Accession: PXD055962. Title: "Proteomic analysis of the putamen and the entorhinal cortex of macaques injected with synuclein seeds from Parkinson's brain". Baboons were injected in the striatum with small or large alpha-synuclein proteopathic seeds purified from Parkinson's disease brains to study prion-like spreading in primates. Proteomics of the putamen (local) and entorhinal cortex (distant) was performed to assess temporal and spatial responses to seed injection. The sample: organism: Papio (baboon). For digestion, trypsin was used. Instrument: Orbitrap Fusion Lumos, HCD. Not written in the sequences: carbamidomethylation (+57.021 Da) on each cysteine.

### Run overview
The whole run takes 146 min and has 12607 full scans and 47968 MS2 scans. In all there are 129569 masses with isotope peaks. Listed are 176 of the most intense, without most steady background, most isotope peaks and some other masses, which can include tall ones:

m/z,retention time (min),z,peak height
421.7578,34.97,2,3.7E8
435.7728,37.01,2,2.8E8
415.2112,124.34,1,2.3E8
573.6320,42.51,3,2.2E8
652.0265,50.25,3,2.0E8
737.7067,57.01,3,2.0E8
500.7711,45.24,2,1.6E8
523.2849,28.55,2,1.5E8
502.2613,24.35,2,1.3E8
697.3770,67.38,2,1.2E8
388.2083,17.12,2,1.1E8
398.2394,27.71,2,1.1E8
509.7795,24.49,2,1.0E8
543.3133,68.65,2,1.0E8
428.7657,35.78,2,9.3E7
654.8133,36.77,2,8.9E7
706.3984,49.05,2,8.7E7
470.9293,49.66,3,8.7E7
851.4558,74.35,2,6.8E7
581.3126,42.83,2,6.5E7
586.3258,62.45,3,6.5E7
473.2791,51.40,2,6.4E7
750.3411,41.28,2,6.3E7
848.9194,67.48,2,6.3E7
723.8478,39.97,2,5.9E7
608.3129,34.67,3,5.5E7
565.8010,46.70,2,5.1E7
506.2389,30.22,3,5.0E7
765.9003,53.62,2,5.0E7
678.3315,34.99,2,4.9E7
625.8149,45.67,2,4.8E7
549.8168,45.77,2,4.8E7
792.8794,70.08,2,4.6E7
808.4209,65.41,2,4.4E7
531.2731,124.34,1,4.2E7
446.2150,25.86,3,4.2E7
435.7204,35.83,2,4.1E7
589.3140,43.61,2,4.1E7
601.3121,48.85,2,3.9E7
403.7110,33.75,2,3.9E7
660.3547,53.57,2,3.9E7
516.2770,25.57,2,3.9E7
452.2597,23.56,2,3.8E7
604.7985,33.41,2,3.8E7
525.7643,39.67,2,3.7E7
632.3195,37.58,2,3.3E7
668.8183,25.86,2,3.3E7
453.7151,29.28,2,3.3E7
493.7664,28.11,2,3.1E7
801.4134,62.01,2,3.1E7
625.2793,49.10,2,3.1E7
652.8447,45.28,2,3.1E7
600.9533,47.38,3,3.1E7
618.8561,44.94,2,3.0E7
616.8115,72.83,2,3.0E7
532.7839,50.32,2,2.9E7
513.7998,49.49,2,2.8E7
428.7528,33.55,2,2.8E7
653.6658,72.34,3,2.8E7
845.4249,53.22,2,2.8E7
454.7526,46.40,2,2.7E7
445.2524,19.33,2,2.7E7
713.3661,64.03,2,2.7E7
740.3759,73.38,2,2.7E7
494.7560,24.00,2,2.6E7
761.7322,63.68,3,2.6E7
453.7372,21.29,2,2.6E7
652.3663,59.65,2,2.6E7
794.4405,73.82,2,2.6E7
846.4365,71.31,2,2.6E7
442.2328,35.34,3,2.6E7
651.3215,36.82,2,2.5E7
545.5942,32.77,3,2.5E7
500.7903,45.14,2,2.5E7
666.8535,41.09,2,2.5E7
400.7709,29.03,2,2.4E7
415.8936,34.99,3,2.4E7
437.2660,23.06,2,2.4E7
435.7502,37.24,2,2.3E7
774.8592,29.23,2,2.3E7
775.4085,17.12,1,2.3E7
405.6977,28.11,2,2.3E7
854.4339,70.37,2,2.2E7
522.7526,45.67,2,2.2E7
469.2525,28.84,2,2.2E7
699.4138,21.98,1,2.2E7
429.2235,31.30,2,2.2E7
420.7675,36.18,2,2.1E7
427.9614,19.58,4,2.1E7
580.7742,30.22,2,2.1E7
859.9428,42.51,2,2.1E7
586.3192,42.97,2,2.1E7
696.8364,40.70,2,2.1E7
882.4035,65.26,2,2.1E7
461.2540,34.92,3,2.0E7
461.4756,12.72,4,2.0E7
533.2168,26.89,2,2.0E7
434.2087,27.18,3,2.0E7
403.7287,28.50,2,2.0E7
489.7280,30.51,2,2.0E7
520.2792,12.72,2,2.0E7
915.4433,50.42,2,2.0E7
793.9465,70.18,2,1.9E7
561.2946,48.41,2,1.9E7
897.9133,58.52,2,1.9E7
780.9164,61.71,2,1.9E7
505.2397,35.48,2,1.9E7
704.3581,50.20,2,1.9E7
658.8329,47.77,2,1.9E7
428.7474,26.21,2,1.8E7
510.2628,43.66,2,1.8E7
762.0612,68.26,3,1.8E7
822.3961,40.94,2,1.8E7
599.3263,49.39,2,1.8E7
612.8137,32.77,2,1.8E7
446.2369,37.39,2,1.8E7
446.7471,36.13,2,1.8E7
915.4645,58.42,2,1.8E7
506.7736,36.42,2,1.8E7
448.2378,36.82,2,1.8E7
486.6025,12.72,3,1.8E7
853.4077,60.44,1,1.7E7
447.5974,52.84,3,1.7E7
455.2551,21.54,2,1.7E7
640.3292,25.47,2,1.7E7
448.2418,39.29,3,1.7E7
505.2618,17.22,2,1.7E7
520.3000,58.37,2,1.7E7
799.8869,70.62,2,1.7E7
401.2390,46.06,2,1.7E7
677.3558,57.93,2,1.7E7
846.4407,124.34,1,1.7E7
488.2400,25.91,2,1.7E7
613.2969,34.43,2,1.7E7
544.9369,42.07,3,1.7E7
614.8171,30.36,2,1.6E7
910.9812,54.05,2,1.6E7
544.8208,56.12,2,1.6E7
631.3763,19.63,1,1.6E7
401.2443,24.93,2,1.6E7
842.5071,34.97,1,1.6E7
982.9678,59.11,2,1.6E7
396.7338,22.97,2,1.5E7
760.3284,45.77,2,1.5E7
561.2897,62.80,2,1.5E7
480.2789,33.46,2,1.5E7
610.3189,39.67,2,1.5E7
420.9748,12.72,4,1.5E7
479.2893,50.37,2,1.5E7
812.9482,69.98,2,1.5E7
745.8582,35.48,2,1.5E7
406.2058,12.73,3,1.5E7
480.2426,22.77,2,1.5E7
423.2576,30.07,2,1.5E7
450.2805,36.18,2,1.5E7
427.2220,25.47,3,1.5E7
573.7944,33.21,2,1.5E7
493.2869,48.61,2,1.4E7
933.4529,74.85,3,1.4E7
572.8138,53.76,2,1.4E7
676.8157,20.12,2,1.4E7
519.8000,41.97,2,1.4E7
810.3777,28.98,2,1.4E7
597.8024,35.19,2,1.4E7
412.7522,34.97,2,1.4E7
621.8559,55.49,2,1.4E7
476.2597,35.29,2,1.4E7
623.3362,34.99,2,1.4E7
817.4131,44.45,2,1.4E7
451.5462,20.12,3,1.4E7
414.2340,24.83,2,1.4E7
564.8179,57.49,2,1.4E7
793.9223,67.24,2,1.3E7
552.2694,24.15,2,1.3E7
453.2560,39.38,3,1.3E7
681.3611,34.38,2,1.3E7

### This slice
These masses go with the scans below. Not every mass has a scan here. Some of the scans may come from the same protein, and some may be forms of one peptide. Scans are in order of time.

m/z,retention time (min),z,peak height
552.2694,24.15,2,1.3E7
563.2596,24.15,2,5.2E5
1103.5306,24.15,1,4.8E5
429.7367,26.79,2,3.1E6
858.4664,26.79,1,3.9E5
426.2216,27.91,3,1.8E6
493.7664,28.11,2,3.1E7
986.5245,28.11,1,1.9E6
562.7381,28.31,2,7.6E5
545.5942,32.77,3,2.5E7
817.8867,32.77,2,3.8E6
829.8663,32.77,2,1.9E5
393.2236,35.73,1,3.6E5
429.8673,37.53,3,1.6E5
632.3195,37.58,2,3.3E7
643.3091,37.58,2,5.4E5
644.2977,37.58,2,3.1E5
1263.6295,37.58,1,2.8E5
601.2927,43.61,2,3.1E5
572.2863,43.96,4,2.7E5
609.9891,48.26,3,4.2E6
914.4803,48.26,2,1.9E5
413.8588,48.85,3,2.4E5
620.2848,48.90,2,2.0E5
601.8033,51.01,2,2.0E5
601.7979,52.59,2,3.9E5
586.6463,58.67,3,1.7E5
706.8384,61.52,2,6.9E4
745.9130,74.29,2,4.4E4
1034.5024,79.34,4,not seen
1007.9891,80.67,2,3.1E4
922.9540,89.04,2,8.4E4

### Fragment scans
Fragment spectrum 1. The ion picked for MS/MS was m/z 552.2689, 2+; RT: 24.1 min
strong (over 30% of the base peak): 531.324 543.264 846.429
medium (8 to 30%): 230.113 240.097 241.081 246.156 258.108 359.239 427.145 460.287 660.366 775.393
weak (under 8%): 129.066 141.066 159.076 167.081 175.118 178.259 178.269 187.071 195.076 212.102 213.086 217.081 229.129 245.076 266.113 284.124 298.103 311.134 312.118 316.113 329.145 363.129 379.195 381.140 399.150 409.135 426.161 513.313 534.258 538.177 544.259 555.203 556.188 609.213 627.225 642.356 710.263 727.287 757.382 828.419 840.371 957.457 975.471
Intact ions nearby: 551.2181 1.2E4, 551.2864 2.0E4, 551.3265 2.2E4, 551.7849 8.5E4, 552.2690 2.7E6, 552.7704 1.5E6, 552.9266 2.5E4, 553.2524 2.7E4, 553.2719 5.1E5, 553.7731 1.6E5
ID: QEADEATLAR, probability 0.99
Protein: Glial fibrillary acidic protein (GFAP, A0A2I3MPF3, Papio anubis)
Interpreted peaks:
ion	m/z
int(AD-28)	159.076
y(1)	175.118
int(AD)	187.071
int(DE-28)	217.081
y(2)-17	229.129
a(2)	230.113
b(2)-18	240.097
b(2)-17	241.081
int(DE)	245.076
y(2)	246.156
b(2)	258.108
int(EAD-18)	298.103
b(3)-18	311.134
b(3)-17	312.118
int(EAD)	316.113
b(3)	329.145
y(3)	359.239
y(7)-18^2+	379.195
b(4)-18	426.161
b(4)-17	427.145
y(4)	460.287
y(5)-18	513.313
y(5)	531.324
p-18^2+	543.264
b(5)-18	555.203
b(5)-17	556.188
b(6)-17	627.225
y(6)-18	642.356
y(6)	660.366
b(7)-18	727.287
y(7)-18	757.382
y(7)	775.393
y(8)-18	828.419
b(8)-18	840.371
y(8)	846.429
y(9)-18	957.457
y(9)	975.471

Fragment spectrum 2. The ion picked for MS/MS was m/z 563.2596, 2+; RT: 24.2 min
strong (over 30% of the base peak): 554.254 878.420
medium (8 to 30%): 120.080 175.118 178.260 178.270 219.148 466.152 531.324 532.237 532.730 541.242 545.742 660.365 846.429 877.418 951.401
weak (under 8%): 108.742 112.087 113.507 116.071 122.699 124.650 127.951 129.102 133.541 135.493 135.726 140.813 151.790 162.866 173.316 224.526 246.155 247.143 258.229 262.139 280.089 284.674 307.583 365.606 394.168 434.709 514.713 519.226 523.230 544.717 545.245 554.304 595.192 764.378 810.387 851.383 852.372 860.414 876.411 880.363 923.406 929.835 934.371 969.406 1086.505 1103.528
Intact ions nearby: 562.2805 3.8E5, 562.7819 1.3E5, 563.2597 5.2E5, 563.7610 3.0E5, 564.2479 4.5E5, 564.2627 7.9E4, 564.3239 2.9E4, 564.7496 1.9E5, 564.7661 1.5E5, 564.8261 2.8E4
Against scan 1, this peptide measures about 21.98 Da heavier. The peaks in common include that scan's y(1), y(2), y(5), y(6) and y(8). Shifted by that mass: scan 1's b(2) to 280.089.
ID: QEADEATLAR with a sodium ion in place of a proton (+21.982 Da) (unlocalised), probability 0.90
Protein: Glial fibrillary acidic protein (GFAP, A0A2I3MPF3, Papio anubis)
Interpreted peaks:
ion	m/z
R-17 immonium	112.087
y(1)	175.118
y(2)	246.155
b(2)	280.089
b(4)	466.152
y(5)	531.324
p-18^2+	554.254
b(5)	595.192
y(6)	660.365
y(8)	846.429
a(8)	852.372
b(8)	880.363
a(9)	923.406
b(9)-17	934.371
b(9)	951.401

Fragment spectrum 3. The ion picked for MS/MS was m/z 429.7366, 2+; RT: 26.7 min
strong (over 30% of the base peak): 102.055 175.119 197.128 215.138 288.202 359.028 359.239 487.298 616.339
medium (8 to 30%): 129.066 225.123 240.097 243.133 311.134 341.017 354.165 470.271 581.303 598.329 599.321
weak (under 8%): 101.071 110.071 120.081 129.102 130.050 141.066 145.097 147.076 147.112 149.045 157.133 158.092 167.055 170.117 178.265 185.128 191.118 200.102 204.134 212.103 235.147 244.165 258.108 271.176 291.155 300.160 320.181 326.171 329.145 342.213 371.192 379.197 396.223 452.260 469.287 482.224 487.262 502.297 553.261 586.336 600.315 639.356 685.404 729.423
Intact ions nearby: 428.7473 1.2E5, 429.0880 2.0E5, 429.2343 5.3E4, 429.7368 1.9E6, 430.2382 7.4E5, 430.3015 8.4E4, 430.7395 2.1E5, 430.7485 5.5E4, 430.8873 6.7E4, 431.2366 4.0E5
ID: ELEQAIR, probability 0.98
Protein: Protein kinase C and casein kinase substrate in neurons protein 1 (PACSIN1, A0A096NHL6, Papio anubis)
Interpreted peaks:
ion	m/z
Q immonium	101.071
a(1)	102.055
int(AI-28)	157.133
y(1)-17	158.092
y(1)	175.119
int(AI)	185.128
int(QA)	200.102
a(2)	215.138
b(2)-18	225.123
int(EQ-18)	240.097
b(2)	243.133
int(EQ)	258.108
y(2)-17	271.176
y(2)	288.202
y(5)-17^2+	300.160
int(EQA-18)	311.134
int(EQA)	329.145
y(3)-17	342.213
b(3)-18	354.165
y(3)	359.239
int(LEQ)	371.192
y(4)-18	469.287
y(4)-17	470.271
b(4)-18	482.224
y(4)	487.298
b(5)-18	553.261
y(5)-18	598.329
y(5)	616.339
y(6)	729.423

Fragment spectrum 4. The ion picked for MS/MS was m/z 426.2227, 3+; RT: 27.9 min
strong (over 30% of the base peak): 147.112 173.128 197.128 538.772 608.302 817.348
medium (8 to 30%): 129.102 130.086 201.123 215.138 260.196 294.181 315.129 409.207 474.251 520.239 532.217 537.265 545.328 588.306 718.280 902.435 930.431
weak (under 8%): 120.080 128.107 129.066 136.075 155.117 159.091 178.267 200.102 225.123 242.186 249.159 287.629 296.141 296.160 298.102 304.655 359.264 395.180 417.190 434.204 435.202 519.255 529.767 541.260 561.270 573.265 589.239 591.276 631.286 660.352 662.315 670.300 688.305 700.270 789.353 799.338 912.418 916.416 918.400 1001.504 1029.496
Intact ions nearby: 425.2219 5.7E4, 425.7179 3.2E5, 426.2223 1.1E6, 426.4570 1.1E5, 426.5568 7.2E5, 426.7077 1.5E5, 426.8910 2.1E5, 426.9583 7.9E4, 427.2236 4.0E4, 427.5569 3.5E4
ID: TVEMRDGEVIK, probability 0.99
Protein: Glial fibrillary acidic protein (GFAP, A0A2I3MPF3, Papio anubis)
Interpreted peaks:
ion	m/z
y(1)-18	129.102
y(1)-17	130.086
y(1)	147.112
a(2)	173.128
b(2)	201.123
y(2)-18	242.186
y(2)	260.196
y(3)	359.264
b(7)^2+	395.180
int(EMR)	417.190
y(8)^2+	474.251
y(9)-18^2+	529.767
int(EMRD)	532.217
y(9)^2+	538.772
y(5)	545.328
y(10)^2+	588.306
y(6)	660.352
b(7)	789.353
b(8)	918.400

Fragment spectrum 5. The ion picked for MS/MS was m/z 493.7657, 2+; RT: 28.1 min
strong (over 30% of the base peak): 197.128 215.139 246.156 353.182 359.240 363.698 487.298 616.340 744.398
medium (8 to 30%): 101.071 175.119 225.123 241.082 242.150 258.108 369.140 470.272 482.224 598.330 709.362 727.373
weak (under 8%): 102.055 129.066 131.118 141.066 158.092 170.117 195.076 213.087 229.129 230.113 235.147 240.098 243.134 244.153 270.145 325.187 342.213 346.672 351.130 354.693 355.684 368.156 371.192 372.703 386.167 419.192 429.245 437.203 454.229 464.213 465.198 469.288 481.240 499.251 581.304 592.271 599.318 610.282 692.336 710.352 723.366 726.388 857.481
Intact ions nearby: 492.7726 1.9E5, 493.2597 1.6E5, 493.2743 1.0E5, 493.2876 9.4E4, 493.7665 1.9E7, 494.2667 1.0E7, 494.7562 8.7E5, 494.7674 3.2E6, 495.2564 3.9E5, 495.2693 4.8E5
ID: ELQEQLAR, probability 0.99
Protein: Glial fibrillary acidic protein (GFAP, A0A2I3MPF3, Papio anubis)
Interpreted peaks:
ion	m/z
Q immonium	101.071
a(1)	102.055
y(1)-17	158.092
y(1)	175.119
a(2)	215.139
b(2)-18	225.123
y(2)-17	229.129
int(QE-28)	230.113
int(QE-18)	240.098
int(LQ)	242.150
b(2)	243.134
y(4)^2+	244.153
y(2)	246.156
int(QE)	258.108
y(3)-17	342.213
b(3)-18	353.182
y(3)	359.240
y(6)-18^2+	363.698
int(QEQ-18)	368.156
b(3)	371.192
y(6)^2+	372.703
int(QEQ)	386.167
y(7)^2+	429.245
y(4)-18	469.288
y(4)-17	470.272
b(4)-18	482.224
y(4)	487.298
int(LQEQ)	499.251
y(5)-18	598.330
y(5)-17	599.318
b(5)-18	610.282
y(5)	616.340
b(6)-18	723.366
y(6)-18	726.388
y(6)-17	727.373
y(6)	744.398
y(7)	857.481

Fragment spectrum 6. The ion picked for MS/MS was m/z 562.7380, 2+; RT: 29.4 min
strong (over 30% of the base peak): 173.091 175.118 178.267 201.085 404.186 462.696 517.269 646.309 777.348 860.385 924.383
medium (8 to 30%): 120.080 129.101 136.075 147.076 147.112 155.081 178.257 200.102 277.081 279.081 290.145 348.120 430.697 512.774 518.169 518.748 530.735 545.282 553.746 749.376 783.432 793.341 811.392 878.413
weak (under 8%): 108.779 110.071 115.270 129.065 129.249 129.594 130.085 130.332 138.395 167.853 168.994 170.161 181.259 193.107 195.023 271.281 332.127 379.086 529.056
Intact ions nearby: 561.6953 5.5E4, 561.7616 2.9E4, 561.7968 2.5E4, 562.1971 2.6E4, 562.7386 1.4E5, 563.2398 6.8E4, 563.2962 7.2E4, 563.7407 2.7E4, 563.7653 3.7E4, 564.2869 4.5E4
ID: AEM[Oxidation]MELNDR, probability 0.90; else AEMM[Oxidation]ELNDR, probability 0.10
Protein: Glial fibrillary acidic protein (GFAP, A0A2I3MPF3, Papio anubis)
Interpreted peaks for the first candidate:
ion	m/z
a(2)	173.091
y(1)	175.118
b(2)	201.085
int(EM[Oxidation])	277.081
int(M[Oxidation]M)	279.081
y(2)	290.145
b(3)	348.120
y(3)	404.186
y(7)-64^2+	430.697
y(7)^2+	462.696
y(4)	517.269
p-64^2+	530.735
y(5)	646.309
y(6)	777.348
y(7)-64	860.385
y(7)	924.383

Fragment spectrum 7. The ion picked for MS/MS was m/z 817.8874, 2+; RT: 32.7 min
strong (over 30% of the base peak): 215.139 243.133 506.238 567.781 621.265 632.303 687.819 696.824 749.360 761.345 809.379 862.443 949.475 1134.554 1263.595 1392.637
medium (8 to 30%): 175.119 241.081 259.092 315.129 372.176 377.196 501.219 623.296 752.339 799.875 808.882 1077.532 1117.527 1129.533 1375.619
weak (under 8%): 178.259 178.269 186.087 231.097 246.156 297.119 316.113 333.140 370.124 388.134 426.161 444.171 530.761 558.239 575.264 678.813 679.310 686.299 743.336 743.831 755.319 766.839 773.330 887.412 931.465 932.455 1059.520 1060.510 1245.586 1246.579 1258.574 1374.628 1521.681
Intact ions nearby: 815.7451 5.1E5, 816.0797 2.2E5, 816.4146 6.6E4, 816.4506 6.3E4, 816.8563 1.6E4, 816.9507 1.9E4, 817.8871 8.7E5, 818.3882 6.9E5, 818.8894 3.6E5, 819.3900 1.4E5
ID: LEEEGQSLKDEMAR, probability 0.99
Protein: Glial fibrillary acidic protein (GFAP, A0A2I3MPF3, Papio anubis)
Interpreted peaks:
ion	m/z
y(1)	175.119
int(GQ)	186.087
a(2)	215.139
int(EE-28)	231.097
int(EE-18)	241.081
b(2)	243.133
y(2)	246.156
int(EE)	259.092
int(EGQ-18)	297.119
int(EGQ)	315.129
int(EEG)	316.113
int(EEE-18)	370.124
b(3)	372.176
y(3)	377.196
int(EEE)	388.134
int(EEGQ)	444.171
b(4)	501.219
y(4)	506.238
y(9)-17^2+	530.761
b(5)	558.239
y(10)^2+	567.781
y(5)	621.265
y(11)-18^2+	623.296
y(11)^2+	632.303
b(6)	686.299
y(12)-18^2+	687.819
y(12)^2+	696.824
y(6)	749.360
y(13)-18^2+	752.339
b(7)-18	755.319
y(13)^2+	761.345
b(7)	773.330
p-18^2+	808.882
p-17^2+	809.379
y(7)	862.443
y(8)-18	931.465
y(8)-17	932.455
y(8)	949.475
y(9)-18	1059.520
y(9)-17	1060.510
y(9)	1077.532
y(10)-17	1117.527
b(10)	1129.533
y(10)	1134.554
y(11)-18	1245.586
y(11)-17	1246.579
b(11)	1258.574
y(11)	1263.595
y(12)-18	1374.628
y(12)-17	1375.619
y(12)	1392.637
y(13)	1521.681

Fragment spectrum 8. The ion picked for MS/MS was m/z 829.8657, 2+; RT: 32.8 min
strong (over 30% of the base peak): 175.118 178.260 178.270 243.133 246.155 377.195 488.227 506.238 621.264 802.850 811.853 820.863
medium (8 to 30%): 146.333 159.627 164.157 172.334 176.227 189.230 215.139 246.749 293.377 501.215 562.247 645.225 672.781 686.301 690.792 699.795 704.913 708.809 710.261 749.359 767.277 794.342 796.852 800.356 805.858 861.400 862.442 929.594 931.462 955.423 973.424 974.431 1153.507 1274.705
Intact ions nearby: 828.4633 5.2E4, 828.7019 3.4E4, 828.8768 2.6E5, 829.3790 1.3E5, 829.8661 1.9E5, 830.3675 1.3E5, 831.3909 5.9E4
ID: no reliable match

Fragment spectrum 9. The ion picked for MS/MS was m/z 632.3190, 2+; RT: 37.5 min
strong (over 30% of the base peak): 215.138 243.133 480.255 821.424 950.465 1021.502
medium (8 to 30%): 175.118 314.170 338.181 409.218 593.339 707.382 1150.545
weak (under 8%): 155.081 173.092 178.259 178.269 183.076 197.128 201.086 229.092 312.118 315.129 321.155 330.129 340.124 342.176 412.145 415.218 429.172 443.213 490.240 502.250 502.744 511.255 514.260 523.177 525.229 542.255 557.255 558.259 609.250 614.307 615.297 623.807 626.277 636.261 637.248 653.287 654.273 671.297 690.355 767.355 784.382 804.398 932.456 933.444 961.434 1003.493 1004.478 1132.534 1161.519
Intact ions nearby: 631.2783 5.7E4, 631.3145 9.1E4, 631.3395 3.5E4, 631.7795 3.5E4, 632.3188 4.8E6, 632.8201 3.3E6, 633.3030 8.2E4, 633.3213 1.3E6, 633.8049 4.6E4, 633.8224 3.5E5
ID: LEAENNLAAYR, probability 0.99
Protein: Glial fibrillary acidic protein (GFAP, A0A2I3MPF3, Papio anubis)
Interpreted peaks:
ion	m/z
int(EA-28)	173.092
y(1)	175.118
int(EA-18)	183.076
int(EA)	201.086
a(2)	215.138
int(NN)	229.092
b(2)	243.133
int(EAE-18)	312.118
b(3)	314.170
int(AEN)	315.129
y(2)-17	321.155
int(EAE)	330.129
y(2)	338.181
int(NNL)	342.176
y(3)	409.218
a(4)	415.218
int(AENN)	429.172
b(4)	443.213
y(4)	480.255
y(9)-18^2+	502.250
y(9)-17^2+	502.744
y(9)^2+	511.255
b(5)	557.255
y(5)	593.339
p-17^2+	623.807
b(6)-18	653.287
b(6)-17	654.273
b(6)	671.297
y(6)-17	690.355
y(6)	707.382
b(7)-17	767.355
b(7)	784.382
y(7)-17	804.398
y(7)	821.424
y(8)-18	932.456
y(8)-17	933.444
y(8)	950.465
y(9)-18	1003.493
y(9)-17	1004.478
y(9)	1021.502
y(10)-18	1132.534
y(10)	1150.545

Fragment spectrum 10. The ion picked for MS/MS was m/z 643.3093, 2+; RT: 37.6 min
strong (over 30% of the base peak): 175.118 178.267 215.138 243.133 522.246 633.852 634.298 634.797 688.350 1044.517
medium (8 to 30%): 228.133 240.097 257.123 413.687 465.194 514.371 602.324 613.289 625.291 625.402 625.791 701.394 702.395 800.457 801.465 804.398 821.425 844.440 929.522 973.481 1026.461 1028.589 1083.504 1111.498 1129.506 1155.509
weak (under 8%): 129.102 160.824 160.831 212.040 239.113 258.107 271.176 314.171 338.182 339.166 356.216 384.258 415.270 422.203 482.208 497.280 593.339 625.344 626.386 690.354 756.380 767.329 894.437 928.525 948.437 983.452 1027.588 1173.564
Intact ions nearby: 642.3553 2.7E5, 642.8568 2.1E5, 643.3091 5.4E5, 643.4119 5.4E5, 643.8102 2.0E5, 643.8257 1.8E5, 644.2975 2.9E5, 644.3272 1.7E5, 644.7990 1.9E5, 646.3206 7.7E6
Relative to scan 9, this peptide measures about 21.98 Da heavier. The peaks in common include that scan's b(2), b(3), y(1), y(2), y(5) and y(7). Shifted by that mass, divided by the ion's charge: that scan's b(4) to 465.194, y(9)^2+ to 522.246.
ID: LEAENNLAAYR with a sodium ion in place of a proton (+21.982 Da) (unlocalised), probability 0.90
Protein: Glial fibrillary acidic protein (GFAP, A0A2I3MPF3, Papio anubis)
Interpreted peaks:
ion	m/z
y(1)	175.118
a(2)	215.138
b(2)	243.133
b(3)	314.171
y(2)	338.182
b(4)	465.194
y(9)^2+	522.246
y(5)	593.339
p-18^2+	634.298
p-17^2+	634.797
y(6)-17	690.354
y(7)-17	804.398
y(7)	821.425
b(9)	948.437
y(9)-17	1026.461
a(10)	1083.504
b(10)	1111.498
y(10)-17	1155.509

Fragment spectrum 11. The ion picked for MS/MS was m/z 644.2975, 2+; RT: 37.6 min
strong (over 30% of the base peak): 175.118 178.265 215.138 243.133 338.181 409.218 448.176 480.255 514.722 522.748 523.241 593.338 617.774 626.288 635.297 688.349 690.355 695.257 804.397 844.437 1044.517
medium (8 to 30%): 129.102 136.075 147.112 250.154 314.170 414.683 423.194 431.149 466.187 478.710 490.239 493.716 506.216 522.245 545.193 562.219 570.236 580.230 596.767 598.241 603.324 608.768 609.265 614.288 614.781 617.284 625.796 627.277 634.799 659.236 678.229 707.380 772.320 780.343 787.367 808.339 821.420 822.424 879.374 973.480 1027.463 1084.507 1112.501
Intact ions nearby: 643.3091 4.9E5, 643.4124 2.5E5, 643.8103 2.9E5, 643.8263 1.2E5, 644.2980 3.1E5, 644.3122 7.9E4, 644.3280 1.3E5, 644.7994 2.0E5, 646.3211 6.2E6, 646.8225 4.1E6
Relative to scan 9, the neutral mass is about 23.96 Da heavier. Shared peaks include that scan's b(3), y(1), y(2), y(3), y(4), y(5), y(6) and y(7). Moved by the same mass: scan 9's b(6) to 695.257, b(7) to 808.339.
ID: LEAENNLAAYR with an aluminium ion in place of three protons (+23.958 Da) (unlocalised), probability 0.90
Protein: Glial fibrillary acidic protein (GFAP, A0A2I3MPF3, Papio anubis)
Interpreted peaks:
ion	m/z
Y immonium	136.075
y(1)	175.118
a(2)	215.138
b(2)	243.133
b(3)	314.170
y(2)	338.181
y(3)	409.218
y(8)-18^2+	478.710
y(4)	480.255
y(9)-17^2+	514.722
y(5)	593.338
p-18^2+	635.297
b(6)-17	678.229
y(6)-17	690.355
b(6)	695.257
y(6)	707.380
a(7)	780.343
y(7)-17	804.397
b(7)	808.339
y(7)	821.420
y(7) isotope	822.424
b(8)	879.374

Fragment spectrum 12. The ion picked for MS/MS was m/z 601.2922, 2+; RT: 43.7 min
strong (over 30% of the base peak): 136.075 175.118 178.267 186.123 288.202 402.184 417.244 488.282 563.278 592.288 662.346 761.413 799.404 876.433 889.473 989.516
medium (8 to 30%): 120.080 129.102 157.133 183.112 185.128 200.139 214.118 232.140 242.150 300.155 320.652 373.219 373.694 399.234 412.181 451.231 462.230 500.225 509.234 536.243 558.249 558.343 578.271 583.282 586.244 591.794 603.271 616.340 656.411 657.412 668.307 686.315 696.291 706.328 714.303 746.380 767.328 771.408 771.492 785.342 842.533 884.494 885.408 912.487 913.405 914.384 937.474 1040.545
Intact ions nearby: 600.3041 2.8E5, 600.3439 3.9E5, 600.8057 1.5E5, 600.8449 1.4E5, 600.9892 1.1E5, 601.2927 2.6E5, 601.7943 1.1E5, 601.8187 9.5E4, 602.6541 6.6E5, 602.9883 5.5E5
ID: unidentified

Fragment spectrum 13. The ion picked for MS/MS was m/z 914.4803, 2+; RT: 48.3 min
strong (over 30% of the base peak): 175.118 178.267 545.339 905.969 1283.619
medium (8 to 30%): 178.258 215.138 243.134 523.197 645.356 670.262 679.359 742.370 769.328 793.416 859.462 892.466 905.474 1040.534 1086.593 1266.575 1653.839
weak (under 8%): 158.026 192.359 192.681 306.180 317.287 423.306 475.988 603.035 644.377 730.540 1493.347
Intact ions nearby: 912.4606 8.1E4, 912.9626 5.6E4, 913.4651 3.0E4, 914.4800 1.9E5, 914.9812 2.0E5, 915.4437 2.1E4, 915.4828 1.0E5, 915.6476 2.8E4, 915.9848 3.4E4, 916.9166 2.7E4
ID: LEVERDNLAQDLGTVR, probability 0.90
Protein: Glial fibrillary acidic protein (GFAP, A0A2I3MPF3, Papio anubis)
Interpreted peaks:
ion	m/z
y(1)	175.118
a(2)	215.138
b(2)	243.134
y(5)	545.339
y(12)^2+	679.359
b(6)	742.370
y(14)^2+	793.416
y(8)	859.462
p-18^2+	905.474
p-17^2+	905.969
b(9)	1040.534
y(10)	1086.593
b(11)	1283.619
b(15)	1653.839

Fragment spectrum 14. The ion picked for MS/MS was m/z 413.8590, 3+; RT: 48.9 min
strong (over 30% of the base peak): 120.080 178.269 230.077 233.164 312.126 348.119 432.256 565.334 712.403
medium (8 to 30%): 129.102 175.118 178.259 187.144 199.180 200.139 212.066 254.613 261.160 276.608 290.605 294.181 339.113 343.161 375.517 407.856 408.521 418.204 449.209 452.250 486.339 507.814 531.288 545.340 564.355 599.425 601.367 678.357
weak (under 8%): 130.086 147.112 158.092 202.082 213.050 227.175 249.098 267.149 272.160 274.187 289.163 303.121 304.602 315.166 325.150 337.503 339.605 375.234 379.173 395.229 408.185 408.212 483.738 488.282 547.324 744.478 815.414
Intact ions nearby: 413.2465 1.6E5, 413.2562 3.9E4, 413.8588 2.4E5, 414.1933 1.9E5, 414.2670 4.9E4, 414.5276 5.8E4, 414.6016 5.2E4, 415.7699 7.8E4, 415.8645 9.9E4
ID: DNLAQDLGTVR and a calcium ion in place of two protons (+37.947 Da), position not fixed by the fragments, probability 0.90
Protein: Glial fibrillary acidic protein (GFAP, A0A2I3MPF3, Papio anubis)
Interpreted peaks:
ion	m/z
y(1)-17	158.092
y(1)	175.118
a(2)	202.082
b(2)-18	212.066
b(2)-17	213.050
b(2)	230.077
int(LGT)	272.160
y(2)	274.187
a(3)	315.166
b(3)-18	325.150
y(9)^3+	337.503
b(3)	343.161
y(3)	375.234
y(10)^3+	375.517
p-18^3+	407.856
p-17^3+	408.185
p-17^3+ isotope	408.521
y(4)	432.256
y(8)^2+	449.209
y(5)	545.340

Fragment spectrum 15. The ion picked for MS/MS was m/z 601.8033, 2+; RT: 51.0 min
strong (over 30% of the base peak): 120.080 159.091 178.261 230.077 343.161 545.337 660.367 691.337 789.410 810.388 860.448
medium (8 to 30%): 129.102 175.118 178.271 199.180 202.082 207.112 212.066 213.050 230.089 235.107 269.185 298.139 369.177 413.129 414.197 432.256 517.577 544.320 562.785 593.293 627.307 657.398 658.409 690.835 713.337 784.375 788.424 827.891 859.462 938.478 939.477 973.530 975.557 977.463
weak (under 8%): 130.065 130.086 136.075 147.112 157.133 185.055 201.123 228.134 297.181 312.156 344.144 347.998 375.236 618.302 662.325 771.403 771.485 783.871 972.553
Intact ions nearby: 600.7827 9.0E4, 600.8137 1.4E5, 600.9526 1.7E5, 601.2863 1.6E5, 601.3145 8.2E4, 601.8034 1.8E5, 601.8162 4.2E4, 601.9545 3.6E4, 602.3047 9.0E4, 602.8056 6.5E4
Compared with scan 14, this peptide measures about 36.96 Da lighter. The peaks in common include that scan's b(2), b(3), y(1), y(3), y(4) and y(5).
ID: DNLAQ[Deamidated]DLGTVR, probability 0.99
Protein: Glial fibrillary acidic protein (GFAP, A0A2I3MPF3, Papio anubis)
Interpreted peaks:
ion	m/z
y(1)	175.118
int(TV)	201.123
a(2)	202.082
b(2)-18	212.066
b(2)-17	213.050
int(NL)	228.134
b(2)	230.077
b(3)	343.161
y(3)	375.236
b(4)	414.197
y(4)	432.256
y(5)	545.337
p-17^2+	593.293
y(6)	660.367
y(7)-18	771.403
y(7)	789.410
y(8)	860.448
y(9)	973.530

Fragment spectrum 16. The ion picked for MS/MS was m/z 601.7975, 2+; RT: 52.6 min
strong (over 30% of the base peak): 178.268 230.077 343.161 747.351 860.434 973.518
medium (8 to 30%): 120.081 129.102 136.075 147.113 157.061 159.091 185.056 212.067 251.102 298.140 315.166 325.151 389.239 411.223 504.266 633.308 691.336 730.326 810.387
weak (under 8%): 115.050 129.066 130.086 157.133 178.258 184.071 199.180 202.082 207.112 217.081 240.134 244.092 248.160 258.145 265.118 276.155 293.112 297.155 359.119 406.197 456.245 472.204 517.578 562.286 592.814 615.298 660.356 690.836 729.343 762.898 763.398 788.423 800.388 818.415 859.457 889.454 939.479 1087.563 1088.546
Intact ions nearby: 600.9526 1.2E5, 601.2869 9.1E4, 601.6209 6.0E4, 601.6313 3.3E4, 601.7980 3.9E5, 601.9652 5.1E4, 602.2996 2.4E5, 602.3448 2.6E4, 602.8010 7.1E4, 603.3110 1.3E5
ID: NN[Deamidated]LLNEDLEK, probability 0.60; else N[Deamidated]NLLNEDLEK, probability 0.35
Protein: Protein kinase C and casein kinase substrate in neurons protein 1 (PACSIN1, A0A096NHL6, Papio anubis)
Interpreted peaks for the first candidate:
ion	m/z
y(1)-18	129.102
y(1)-17	130.086
y(1)	147.113
a(2)	202.082
b(2)-18	212.067
b(2)	230.077
int(NE)	244.092
y(2)-18	258.145
y(2)	276.155
a(3)	315.166
b(3)-18	325.151
b(3)	343.161
int(NED)	359.119
y(3)	389.239
b(4)	456.245
int(LNED)	472.204
y(4)	504.266
y(5)-18	615.298
y(5)	633.308
y(6)-18	729.343
y(6)-17	730.326
y(6)	747.351
y(7)	860.434
y(8)	973.518
y(9)	1088.546

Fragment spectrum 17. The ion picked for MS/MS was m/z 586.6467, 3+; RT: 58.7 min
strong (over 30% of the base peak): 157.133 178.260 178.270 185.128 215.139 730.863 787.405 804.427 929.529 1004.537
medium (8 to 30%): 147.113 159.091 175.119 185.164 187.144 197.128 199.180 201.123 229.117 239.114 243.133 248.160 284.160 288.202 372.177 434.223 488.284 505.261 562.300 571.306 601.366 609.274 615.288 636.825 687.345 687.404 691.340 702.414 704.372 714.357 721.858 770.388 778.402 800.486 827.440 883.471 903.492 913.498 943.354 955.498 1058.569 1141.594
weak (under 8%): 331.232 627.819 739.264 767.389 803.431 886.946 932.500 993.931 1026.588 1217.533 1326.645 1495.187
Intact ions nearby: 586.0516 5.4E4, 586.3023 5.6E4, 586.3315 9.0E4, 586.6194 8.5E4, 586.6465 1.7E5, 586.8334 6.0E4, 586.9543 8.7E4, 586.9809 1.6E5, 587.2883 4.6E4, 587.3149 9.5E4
ID: ALLSTMHTVLWAGETK, probability 0.99
Protein: Auxilin (DNAJC6, A0A2I3LYB6, Papio anubis)
Interpreted peaks:
ion	m/z
y(1)	147.113
a(2)	157.133
W immonium	159.091
b(2)	185.128
int(LS)	201.123
int(HT)	239.114
y(2)	248.160
y(4)	434.223
y(5)	505.261
y(10)-18^2+	562.300
y(10)^2+	571.306
y(11)-18^2+	627.819
y(11)^2+	636.825
y(12)^2+	687.345
y(6)	691.340
y(13)-18^2+	721.858
y(13)^2+	730.863
y(14)-18^2+	778.402
y(14)^2+	787.405
y(7)	804.427
y(8)	903.492
y(9)	1004.537
y(10)	1141.594
Further peaks fit a co-eluting peptide: EANHDGDFGITLAELR, charge 3, m/z 586.62; its peaks: y(1) 175.119, y(2) 288.202, y(4) 488.284, y(5) 601.366, y(6) 702.414, b(7) 739.264, b(9) 943.354

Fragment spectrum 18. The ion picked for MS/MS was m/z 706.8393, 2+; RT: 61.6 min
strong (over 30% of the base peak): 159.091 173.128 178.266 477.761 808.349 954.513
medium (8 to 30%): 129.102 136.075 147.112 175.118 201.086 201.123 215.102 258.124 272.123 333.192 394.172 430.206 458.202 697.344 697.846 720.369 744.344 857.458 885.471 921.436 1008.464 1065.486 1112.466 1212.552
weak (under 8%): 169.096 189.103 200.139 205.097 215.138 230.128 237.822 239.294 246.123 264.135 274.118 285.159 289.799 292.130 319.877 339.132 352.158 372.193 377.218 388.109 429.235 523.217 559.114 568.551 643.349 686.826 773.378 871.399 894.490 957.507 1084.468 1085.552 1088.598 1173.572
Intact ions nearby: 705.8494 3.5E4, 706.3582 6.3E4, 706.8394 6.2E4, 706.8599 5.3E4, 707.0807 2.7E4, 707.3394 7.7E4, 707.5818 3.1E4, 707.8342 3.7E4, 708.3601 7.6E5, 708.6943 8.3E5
ID: SLFGSIGDIESCK, probability 0.99
Protein: a variant or close relative of ELAV-like protein (ELAVL4, A0A2I3M0H0, Papio anubis)
Interpreted peaks:
ion	m/z
y(1)-18	129.102
y(1)	147.112
a(2)	173.128
b(2)	201.123
int(FGS-18)	274.118
int(FGS)	292.130
y(3)	394.172
y(4)	523.217
y(7)	808.349
y(8)	921.436
y(9)	1008.464
y(10)	1065.486
y(11)	1212.552
Further peaks fit a co-eluting peptide: AEAWPPAQISWR, charge 2, m/z 706.36; its peaks: y(1) 175.118, b(2) 201.086, b(3) 272.123, b(4) 458.202, y(7) 857.458, y(8) 954.513

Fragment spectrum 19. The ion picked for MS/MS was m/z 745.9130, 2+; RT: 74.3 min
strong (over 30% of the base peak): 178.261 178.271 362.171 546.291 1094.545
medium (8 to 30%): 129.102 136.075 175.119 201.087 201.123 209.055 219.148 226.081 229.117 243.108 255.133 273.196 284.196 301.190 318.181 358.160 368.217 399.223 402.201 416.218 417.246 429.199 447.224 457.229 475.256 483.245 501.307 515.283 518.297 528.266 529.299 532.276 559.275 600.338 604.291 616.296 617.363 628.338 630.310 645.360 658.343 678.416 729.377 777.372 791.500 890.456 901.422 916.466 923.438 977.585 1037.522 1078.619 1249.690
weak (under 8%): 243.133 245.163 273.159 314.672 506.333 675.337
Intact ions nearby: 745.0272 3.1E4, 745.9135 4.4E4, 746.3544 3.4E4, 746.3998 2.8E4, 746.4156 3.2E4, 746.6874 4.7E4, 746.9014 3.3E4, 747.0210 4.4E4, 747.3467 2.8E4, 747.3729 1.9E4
ID: LGILGFLSTGDQAAK, probability 0.99
Protein: Neuroligin 4 Y-linked (NLGN4Y, A0A2I3MYY3, Papio anubis)
Interpreted peaks:
ion	m/z
y(1)-18	129.102
y(2)-17	201.123
b(3)	284.196
y(4)	417.246
y(5)	532.276
y(8)	777.372
y(9)	890.456
y(10)	1037.522
y(11)	1094.545

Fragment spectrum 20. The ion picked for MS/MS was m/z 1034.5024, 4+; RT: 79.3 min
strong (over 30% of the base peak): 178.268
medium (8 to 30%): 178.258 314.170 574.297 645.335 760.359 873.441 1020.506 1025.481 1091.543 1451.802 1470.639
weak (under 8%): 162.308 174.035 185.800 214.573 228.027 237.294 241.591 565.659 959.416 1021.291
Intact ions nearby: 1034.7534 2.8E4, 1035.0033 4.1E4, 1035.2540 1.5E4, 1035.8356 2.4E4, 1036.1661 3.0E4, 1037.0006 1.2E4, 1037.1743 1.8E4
ID: EALLPLAPPQPASPAEEDKMPPYDEQTQAFIDAAQEAR, probability 0.60; else something else, probability 0.40
Protein: Glucosidase 2 subunit beta (A0A0A0MVU7, Papio anubis), if the peptide is right
Interpreted peaks:
ion	m/z
b(3)	314.170
y(5)	574.297
y(6)	645.335
y(7)	760.359
y(8)	873.441
y(9)	1020.506
y(18)^2+	1025.481
y(10)	1091.543

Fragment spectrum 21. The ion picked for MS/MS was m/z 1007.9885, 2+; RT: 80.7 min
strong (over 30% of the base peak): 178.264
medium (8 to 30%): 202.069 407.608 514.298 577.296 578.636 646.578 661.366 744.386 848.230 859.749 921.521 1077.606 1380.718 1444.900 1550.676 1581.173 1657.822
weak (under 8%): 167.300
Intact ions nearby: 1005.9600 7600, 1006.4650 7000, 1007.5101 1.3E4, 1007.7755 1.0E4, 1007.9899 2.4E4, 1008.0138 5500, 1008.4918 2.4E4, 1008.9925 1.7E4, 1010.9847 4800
ID: AASEFESSEGVFLFPELR, probability 0.90
Protein: Calsyntenin-1 (CLSTN1, A0A2I3NAC6, Papio anubis)
Interpreted peaks:
ion	m/z
y(4)	514.298
y(5)	661.366
y(7)	921.521
y(9)	1077.606
y(12)	1380.718

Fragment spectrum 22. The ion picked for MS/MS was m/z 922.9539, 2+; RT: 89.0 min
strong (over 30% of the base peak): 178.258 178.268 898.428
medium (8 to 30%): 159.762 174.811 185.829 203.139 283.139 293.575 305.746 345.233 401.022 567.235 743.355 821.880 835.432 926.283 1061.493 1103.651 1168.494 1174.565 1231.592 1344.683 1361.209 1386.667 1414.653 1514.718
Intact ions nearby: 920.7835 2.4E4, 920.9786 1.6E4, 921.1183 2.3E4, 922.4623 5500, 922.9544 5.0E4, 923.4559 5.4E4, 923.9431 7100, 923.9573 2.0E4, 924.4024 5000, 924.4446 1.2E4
ID: LDSGQLGLYPANYVEAI plus a sodium ion in place of a proton (+21.982 Da), site not determined, probability 0.40; else something else, probability 0.60
Protein: Protein kinase C and casein kinase substrate in neurons protein 1 (PACSIN1, A0A096NHL6, Papio anubis), if the peptide is right
Interpreted peaks:
ion	m/z
y(2)	203.139
int(PAN)	283.139
y(8)	898.428
y(9)	1061.493
y(10)	1174.565
y(11)	1231.592
y(12)	1344.683

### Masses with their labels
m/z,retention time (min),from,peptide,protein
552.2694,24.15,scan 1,QEADEATLAR,GFAP
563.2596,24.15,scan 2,"QEADEATLAR, carrying a sodium ion in place of a proton (+21.982 Da) at an undetermined site",GFAP
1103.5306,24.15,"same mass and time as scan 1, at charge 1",QEADEATLAR,GFAP
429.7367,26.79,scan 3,ELEQAIR,PACSIN1
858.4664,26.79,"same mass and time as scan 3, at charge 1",ELEQAIR,PACSIN1
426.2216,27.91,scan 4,TVEMRDGEVIK,GFAP
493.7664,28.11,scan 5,ELQEQLAR,GFAP
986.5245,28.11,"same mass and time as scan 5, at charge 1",ELQEQLAR,GFAP
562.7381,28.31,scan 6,AEM[Oxidation]MELNDR (site uncertain),GFAP
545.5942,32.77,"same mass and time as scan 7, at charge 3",LEEEGQSLKDEMAR,GFAP
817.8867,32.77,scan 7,LEEEGQSLKDEMAR,GFAP
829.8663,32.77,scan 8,not assigned,-
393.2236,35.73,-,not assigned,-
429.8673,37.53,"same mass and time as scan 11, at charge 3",LEAENNLAAYR with an aluminium ion in place of three protons (+23.958 Da) (unlocalised),GFAP
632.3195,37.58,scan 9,LEAENNLAAYR,GFAP
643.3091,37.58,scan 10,"LEAENNLAAYR plus a sodium ion in place of a proton (+21.982 Da), site not determined",GFAP
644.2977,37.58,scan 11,"LEAENNLAAYR plus an aluminium ion in place of three protons (+23.958 Da), site not determined",GFAP
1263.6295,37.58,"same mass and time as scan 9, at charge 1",LEAENNLAAYR,GFAP
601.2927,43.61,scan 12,not assigned,-
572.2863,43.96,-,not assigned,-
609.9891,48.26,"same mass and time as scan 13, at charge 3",LEVERDNLAQDLGTVR,GFAP
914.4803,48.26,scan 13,LEVERDNLAQDLGTVR,GFAP
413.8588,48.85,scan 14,DNLAQDLGTVR with a calcium ion in place of two protons (+37.947 Da) (unlocalised),GFAP
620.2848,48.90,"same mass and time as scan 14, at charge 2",DNLAQDLGTVR with a calcium ion in place of two protons (+37.947 Da); the site is not settled,GFAP
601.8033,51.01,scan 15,DNLAQ[Deamidated]DLGTVR,GFAP
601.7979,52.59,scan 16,NN[Deamidated]LLNEDLEK (site uncertain),PACSIN1
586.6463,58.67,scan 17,ALLSTMHTVLWAGETK,DNAJC6
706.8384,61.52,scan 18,SLFGSIGDIESCK,a variant or close relative of ELAVL4
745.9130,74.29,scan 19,LGILGFLSTGDQAAK,NLGN4Y
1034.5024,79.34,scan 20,EALLPLAPPQPASPAEEDKMPPYDEQTQAFIDAAQEAR (uncertain),"Glucosidase 2 subunit beta (A0A0A0MVU7), if the peptide is right"
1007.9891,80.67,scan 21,AASEFESSEGVFLFPELR,CLSTN1
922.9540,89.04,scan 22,"LDSGQLGLYPANYVEAI plus a sodium ion in place of a proton (+21.982 Da), site not determined (only a guess)","PACSIN1, if the peptide is right"

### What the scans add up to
- Scans 1, 2, 4, 5, 6, 7, 9, 10, 11, 13, 14 and 15: 8 peptides of Glial fibrillary acidic protein (GFAP, A0A2I3MPF3, Papio anubis). These scans cover residues 71-79, 137-152, 163-183, 210-217, 331-344 and 452-462 of its 472 residues.
- Scans 3 and 16: 2 peptides of Protein kinase C and casein kinase substrate in neurons protein 1 (PACSIN1, A0A096NHL6, Papio anubis). These scans cover residues 103-112 and 270-276 of its 444 residues. Scan 22 may belong here too.